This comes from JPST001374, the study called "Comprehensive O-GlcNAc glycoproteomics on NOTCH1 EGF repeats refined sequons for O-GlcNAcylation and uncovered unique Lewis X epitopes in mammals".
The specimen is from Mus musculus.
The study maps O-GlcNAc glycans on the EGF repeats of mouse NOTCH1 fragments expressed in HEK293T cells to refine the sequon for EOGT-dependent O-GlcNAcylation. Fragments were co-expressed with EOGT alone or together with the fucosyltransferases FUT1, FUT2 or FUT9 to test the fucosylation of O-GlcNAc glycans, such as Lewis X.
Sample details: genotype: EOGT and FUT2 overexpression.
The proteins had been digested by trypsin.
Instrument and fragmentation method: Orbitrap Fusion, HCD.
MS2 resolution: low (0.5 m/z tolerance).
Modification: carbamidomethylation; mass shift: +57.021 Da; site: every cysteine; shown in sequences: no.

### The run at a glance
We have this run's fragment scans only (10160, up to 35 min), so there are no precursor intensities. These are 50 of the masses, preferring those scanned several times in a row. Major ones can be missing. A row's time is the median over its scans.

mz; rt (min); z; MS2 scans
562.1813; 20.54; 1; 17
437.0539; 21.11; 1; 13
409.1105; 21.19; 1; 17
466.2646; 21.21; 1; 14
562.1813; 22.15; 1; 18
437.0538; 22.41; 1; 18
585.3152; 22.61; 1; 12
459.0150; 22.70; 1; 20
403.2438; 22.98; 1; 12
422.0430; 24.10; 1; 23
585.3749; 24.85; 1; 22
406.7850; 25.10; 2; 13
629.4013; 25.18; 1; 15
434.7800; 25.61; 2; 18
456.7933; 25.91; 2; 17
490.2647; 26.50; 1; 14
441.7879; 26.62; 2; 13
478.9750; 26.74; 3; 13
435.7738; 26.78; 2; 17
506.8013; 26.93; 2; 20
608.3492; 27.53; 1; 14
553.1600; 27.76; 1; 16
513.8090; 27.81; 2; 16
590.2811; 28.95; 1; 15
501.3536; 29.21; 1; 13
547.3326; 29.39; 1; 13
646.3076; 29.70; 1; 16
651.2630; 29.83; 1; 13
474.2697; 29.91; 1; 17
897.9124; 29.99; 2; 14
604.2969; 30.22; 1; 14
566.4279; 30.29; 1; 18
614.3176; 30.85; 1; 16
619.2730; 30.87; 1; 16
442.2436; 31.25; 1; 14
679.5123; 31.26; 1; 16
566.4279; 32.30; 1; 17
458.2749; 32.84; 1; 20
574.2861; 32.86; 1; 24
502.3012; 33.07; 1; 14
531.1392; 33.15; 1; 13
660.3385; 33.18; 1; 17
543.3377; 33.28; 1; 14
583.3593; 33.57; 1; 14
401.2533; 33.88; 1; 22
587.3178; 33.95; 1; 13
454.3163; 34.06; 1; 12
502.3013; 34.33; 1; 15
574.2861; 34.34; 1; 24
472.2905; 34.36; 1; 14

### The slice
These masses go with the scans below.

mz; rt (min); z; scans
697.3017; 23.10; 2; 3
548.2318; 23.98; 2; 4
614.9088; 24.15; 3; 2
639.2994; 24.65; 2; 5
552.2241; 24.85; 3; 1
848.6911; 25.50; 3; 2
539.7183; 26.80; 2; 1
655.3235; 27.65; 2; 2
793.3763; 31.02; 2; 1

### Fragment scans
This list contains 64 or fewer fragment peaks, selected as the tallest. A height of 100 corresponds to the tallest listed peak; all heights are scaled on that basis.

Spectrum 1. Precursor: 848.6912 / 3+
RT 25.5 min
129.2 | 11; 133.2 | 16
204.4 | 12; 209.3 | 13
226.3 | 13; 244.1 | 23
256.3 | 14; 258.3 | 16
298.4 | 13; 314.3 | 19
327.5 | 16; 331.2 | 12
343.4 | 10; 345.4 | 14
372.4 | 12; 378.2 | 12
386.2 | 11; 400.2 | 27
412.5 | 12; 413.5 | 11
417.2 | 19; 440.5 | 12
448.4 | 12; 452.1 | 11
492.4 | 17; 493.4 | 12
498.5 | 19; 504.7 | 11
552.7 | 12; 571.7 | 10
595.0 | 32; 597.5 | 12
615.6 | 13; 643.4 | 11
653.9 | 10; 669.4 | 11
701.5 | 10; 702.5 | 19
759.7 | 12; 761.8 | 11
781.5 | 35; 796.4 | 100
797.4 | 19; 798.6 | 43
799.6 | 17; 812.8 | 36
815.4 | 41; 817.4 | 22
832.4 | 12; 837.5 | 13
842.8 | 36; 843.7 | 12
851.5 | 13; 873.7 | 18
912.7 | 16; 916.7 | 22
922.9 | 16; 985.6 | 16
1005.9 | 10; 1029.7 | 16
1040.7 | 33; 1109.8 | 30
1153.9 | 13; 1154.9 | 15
Proposed peptide: TGPACSQDVDECALGANPCEHAGK
Assignment confidence: very high
Fragment annotation: y(2) (204.4), b(3) (256.3), b(4) (327.5), y(4) (412.5), y(9)++ (492.4), y(6) (701.5), b(7) (702.5), b(15)++ (781.5), y(22)+++ (796.4), y(7) (798.6), y(7) M+1 (799.6), precursor-H2O+++ (842.8), y(8) (912.7), b(9) (916.7), y(19)++ (1029.7), y(10) (1040.7), y(20)++ (1109.8), y(11) (1153.9)

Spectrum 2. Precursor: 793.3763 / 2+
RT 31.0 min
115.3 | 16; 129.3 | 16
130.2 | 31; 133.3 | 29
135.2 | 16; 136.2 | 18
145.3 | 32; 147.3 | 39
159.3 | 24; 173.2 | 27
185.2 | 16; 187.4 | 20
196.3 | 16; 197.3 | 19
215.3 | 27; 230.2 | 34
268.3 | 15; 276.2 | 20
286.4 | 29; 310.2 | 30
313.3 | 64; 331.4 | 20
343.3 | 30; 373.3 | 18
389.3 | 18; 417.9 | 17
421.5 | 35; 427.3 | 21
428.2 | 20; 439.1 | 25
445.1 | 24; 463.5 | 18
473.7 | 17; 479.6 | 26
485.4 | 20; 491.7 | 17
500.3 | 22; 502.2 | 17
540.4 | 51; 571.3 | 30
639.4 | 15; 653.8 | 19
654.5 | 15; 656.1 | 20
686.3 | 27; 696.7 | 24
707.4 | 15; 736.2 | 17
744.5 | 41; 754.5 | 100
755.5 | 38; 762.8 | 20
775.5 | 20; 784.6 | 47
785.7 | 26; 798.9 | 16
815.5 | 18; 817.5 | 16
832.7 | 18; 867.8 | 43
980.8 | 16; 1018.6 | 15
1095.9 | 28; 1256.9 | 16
Proposed peptide: N[+0.9840]GGTCDLLTLTEYK
Assignment confidence: very high
Fragment annotation: y(1)-H2O (129.3), y(1)-NH3 (130.2), imm Y (136.2), a(2) (145.3), y(1) (147.3), b(2) (173.2), b(3) (230.2), y(2) (310.2), b(4)-H2O (313.3), b(4) (331.4), y(4) (540.4), y(12)++ (707.4), y(13)++ (736.2), y(6) (754.5), y(6) M+1 (755.5), precursor-H2O++ (784.6), b(8)-NH3 (815.5), y(7) (867.8), y(8) (980.8), a(10) (1018.6)

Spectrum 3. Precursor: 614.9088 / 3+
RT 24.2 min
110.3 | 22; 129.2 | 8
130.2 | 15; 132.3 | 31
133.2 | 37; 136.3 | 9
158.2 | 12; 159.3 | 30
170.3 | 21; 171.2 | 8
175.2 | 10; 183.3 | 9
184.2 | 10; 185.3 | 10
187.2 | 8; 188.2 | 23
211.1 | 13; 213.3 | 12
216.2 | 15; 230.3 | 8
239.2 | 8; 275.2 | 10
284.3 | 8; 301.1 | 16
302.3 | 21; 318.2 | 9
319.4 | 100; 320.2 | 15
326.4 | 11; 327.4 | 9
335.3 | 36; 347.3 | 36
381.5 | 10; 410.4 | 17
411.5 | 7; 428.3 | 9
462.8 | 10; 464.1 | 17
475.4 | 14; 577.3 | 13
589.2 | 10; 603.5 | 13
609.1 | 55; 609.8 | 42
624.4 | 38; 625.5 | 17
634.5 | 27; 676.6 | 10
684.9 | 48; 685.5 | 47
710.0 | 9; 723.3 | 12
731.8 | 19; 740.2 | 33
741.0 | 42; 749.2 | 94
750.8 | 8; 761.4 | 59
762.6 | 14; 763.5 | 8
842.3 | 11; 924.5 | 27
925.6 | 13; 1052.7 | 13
Proposed peptide: CWQTNTQYHCECR
Assignment confidence: very high
Fragment annotation: imm H (110.3), a(1) (133.2), imm Y (136.3), y(1)-NH3 (158.2), imm W (159.3), y(1) (175.2), y(2)-NH3 (318.2), a(2) (319.4), y(2) (335.3), b(2) (347.3), y(5)++ (381.5), y(6)++ (462.8), b(3) (475.4), y(8)++ (577.3), precursor-H2O+++ (609.1), y(4) (624.4), y(4) M+1 (625.5), y(9)++ (634.5), y(10)++ (684.9), y(11)++ (749.2), y(5) (761.4), y(5) M+1 (762.6), y(6) (924.5), y(6) M+1 (925.6)

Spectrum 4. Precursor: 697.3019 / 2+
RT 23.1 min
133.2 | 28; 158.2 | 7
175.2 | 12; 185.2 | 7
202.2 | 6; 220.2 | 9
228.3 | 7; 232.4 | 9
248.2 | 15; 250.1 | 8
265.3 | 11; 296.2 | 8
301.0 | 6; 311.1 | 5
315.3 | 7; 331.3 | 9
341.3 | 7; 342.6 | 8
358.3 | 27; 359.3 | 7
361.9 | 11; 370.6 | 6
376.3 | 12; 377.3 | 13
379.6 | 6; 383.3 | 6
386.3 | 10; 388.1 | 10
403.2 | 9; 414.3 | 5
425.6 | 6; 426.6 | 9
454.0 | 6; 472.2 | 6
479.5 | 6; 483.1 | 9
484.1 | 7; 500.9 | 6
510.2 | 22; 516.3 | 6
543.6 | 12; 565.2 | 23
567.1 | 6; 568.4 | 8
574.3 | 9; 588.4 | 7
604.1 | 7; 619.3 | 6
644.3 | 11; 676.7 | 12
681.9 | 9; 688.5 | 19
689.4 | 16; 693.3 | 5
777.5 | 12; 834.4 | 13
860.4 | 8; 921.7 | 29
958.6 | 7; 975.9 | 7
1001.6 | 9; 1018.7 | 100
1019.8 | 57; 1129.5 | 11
Proposed peptide: CSQPSGTCLNGGR
Assignment confidence: very high
Fragment annotation: a(1) (133.2), y(1)-NH3 (158.2), y(1) (175.2), a(2) (220.2), y(2) (232.4), b(2) (248.2), b(3)-H2O (358.3), b(3) (376.3), y(4)-NH3 (386.3), y(4) (403.2), y(10)++ (510.2), y(5) (516.3), y(6) (676.7), precursor-H2O++ (688.5), y(7) (777.5), y(8) (834.4), b(8)-H2O (860.4), y(9) (921.7), y(10)-NH3 (1001.6), y(10) (1018.7), y(10) M+1 (1019.8)

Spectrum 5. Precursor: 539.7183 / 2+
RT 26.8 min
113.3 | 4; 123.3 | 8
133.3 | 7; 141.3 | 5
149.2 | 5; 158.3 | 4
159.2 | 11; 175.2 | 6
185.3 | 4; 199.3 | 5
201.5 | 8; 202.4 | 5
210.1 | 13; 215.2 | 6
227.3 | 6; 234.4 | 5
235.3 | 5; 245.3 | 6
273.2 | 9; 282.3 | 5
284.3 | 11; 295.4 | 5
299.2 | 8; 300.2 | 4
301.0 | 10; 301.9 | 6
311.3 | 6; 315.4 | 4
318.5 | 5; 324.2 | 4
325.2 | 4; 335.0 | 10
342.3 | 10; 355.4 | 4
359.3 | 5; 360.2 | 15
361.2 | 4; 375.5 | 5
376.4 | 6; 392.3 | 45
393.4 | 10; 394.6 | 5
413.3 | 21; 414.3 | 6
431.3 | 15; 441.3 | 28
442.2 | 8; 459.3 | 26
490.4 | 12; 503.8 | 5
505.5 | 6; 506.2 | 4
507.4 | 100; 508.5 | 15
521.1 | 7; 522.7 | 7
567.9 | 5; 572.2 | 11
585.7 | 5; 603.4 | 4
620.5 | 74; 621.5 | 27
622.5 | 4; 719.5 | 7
Proposed peptide: MMEDDGQPR
Assignment confidence: moderate
Fragment annotation: y(1)-NH3 (158.3), y(1) (175.2), a(2) (235.3), b(2)-H2O (245.3), b(3) (392.3), b(3) M+1 (393.4), b(4) (507.4), b(4) M+1 (508.5), y(5) (572.2)

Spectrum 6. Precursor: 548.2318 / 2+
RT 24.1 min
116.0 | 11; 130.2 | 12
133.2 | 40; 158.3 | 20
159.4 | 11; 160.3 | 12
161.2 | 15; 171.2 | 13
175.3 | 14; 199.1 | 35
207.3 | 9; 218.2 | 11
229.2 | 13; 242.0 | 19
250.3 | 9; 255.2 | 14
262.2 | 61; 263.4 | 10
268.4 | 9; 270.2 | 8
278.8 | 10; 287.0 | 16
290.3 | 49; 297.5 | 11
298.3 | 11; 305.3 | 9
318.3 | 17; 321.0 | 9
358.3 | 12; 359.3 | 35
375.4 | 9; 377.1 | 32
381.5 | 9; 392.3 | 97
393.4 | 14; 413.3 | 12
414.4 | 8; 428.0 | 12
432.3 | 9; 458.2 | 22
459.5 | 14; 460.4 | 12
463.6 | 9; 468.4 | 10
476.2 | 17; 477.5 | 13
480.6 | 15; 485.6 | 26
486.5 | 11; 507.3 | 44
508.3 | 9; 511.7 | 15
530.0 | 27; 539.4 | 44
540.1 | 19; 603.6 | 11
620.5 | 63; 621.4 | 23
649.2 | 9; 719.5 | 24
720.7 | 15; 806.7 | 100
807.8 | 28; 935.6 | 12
Proposed peptide: CESVIN[+0.9840]GCR
Assignment confidence: very high
Fragment annotation: a(1) (133.2), y(1) (175.3), a(2) (262.2), b(2) (290.3), b(3)-H2O (359.3), b(3) (377.1), y(3) (392.3), y(3) M+1 (393.4), b(4)-H2O (458.2), y(8)++ (468.4), b(4) (476.2), y(4) (507.3), y(4) M+1 (508.3), precursor-H2O++ (539.4), y(5) (620.5), y(5) M+1 (621.4), y(6) (719.5), y(6) M+1 (720.7), y(7) (806.7), y(7) M+1 (807.8), y(8) (935.6)

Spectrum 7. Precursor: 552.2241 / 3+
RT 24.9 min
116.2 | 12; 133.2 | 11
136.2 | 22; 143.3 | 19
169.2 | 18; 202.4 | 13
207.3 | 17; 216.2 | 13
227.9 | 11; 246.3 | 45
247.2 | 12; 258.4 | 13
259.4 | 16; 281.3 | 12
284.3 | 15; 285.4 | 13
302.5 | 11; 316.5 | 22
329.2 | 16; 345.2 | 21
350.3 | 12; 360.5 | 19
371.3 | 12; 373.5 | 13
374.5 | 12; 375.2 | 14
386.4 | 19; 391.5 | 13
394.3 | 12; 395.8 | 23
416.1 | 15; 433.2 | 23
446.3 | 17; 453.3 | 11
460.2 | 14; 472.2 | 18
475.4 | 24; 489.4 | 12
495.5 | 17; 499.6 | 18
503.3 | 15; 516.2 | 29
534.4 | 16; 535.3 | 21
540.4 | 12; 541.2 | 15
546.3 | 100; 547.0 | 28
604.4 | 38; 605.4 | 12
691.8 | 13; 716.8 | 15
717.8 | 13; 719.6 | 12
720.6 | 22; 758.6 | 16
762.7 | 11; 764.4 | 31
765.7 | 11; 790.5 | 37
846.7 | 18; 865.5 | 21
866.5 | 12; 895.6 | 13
Proposed peptide: CPAGFEGATCENDAR
Assignment confidence: very high
Fragment annotation: a(1) (133.2), y(2) (246.3), b(3) (329.2), b(7)++ (360.5), b(4) (386.4), b(8)++ (395.8), y(7)++ (433.2), b(9)++ (446.3), y(4) (475.4), precursor-H2O+++ (546.3), y(5) (604.4), y(5) M+1 (605.4), y(6) (764.4), b(8) (790.5), y(7) (865.5), y(7) M+1 (866.5)

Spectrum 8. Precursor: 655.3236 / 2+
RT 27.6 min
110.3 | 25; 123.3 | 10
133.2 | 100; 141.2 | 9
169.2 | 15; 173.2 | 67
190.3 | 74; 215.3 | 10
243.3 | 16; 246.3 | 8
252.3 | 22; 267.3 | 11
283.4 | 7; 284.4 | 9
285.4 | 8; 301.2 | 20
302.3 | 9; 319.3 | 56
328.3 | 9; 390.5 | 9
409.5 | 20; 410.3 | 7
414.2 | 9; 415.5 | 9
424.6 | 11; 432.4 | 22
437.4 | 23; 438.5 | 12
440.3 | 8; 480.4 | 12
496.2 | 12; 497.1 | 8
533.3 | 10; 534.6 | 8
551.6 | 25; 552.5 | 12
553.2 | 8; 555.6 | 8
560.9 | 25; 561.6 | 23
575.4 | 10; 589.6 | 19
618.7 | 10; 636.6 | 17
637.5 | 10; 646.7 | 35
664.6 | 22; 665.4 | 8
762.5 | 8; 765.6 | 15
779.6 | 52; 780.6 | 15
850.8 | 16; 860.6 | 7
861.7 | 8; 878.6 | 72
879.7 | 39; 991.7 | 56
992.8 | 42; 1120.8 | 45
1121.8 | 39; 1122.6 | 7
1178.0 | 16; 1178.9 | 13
Proposed peptide: unidentified

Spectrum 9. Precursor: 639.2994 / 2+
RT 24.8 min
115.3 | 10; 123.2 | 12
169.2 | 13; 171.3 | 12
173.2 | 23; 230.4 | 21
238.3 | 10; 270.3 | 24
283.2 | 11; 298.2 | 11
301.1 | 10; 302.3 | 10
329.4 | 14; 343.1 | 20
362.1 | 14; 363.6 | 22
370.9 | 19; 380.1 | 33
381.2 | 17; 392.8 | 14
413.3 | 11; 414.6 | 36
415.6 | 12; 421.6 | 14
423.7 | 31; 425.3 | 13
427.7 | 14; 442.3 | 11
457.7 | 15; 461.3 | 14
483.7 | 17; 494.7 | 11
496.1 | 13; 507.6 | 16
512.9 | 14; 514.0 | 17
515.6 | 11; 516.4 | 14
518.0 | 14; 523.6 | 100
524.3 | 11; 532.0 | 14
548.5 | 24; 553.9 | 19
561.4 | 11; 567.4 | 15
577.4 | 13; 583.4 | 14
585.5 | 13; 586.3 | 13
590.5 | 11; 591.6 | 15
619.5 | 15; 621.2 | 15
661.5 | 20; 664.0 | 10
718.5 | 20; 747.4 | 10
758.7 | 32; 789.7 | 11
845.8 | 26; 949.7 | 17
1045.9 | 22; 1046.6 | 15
Proposed peptide: N[+0.9840]GGVCAVASNTAR
Assignment confidence: high
Fragment annotation: b(2) (173.2), b(3) (230.4), b(4) or y(3)-H2O (329.4), y(4) or a(5) (461.3), y(5) (548.5), y(6) (619.5), y(7) (718.5), y(8) (789.7), y(9) (949.7)

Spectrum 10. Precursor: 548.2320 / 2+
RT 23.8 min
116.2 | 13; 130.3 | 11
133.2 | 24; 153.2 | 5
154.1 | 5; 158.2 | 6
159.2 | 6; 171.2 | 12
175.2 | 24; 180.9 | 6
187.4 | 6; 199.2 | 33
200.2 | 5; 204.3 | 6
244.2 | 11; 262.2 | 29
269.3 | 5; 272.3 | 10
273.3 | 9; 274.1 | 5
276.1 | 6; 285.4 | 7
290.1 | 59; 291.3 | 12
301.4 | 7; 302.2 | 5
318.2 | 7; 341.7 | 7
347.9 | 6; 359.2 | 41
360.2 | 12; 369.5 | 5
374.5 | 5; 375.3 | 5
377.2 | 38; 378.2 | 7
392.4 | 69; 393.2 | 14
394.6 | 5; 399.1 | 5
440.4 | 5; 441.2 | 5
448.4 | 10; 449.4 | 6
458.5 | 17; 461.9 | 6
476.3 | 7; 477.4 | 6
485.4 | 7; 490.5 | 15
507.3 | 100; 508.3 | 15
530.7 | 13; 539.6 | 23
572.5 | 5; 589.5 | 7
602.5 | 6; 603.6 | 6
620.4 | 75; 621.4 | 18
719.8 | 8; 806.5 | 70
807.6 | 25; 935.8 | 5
Same precursor as scan 6 and at about the same time. Shared peaks include scan 6's b(2), b(3), b(4), y(1), y(3), y(4), y(5) and y(7).
Proposed peptide: CESVIN[+0.9840]GCR
Assignment confidence: very high
Fragment annotation: a(1) (133.2), y(1)-NH3 (158.2), y(1) (175.2), a(2) (262.2), b(2)-H2O (272.3), b(2) (290.1), y(2)-NH3 (318.2), b(3)-H2O (359.2), b(3)-H2O M+1 (360.2), b(3) (377.2), b(3) M+1 (378.2), y(3) (392.4), y(3) M+1 (393.2), b(4) (476.3), y(4) (507.3), y(4) M+1 (508.3), precursor-H2O++ (539.6), b(5) (589.5), y(5) (620.4), y(5) M+1 (621.4), y(7) (806.5), y(7) M+1 (807.6)

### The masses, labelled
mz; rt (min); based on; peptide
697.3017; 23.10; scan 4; CSQPSGTCLNGGR
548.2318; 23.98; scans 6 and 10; CESVIN[+0.9840]GCR
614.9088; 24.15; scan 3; CWQTNTQYHCECR
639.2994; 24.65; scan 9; N[+0.9840]GGVCAVASNTAR
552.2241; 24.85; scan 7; CPAGFEGATCENDAR
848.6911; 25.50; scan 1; TGPACSQDVDECALGANPCEHAGK
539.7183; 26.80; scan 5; MMEDDGQPR (uncertain)
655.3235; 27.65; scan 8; not assigned
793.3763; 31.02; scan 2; N[+0.9840]GGTCDLLTLTEYK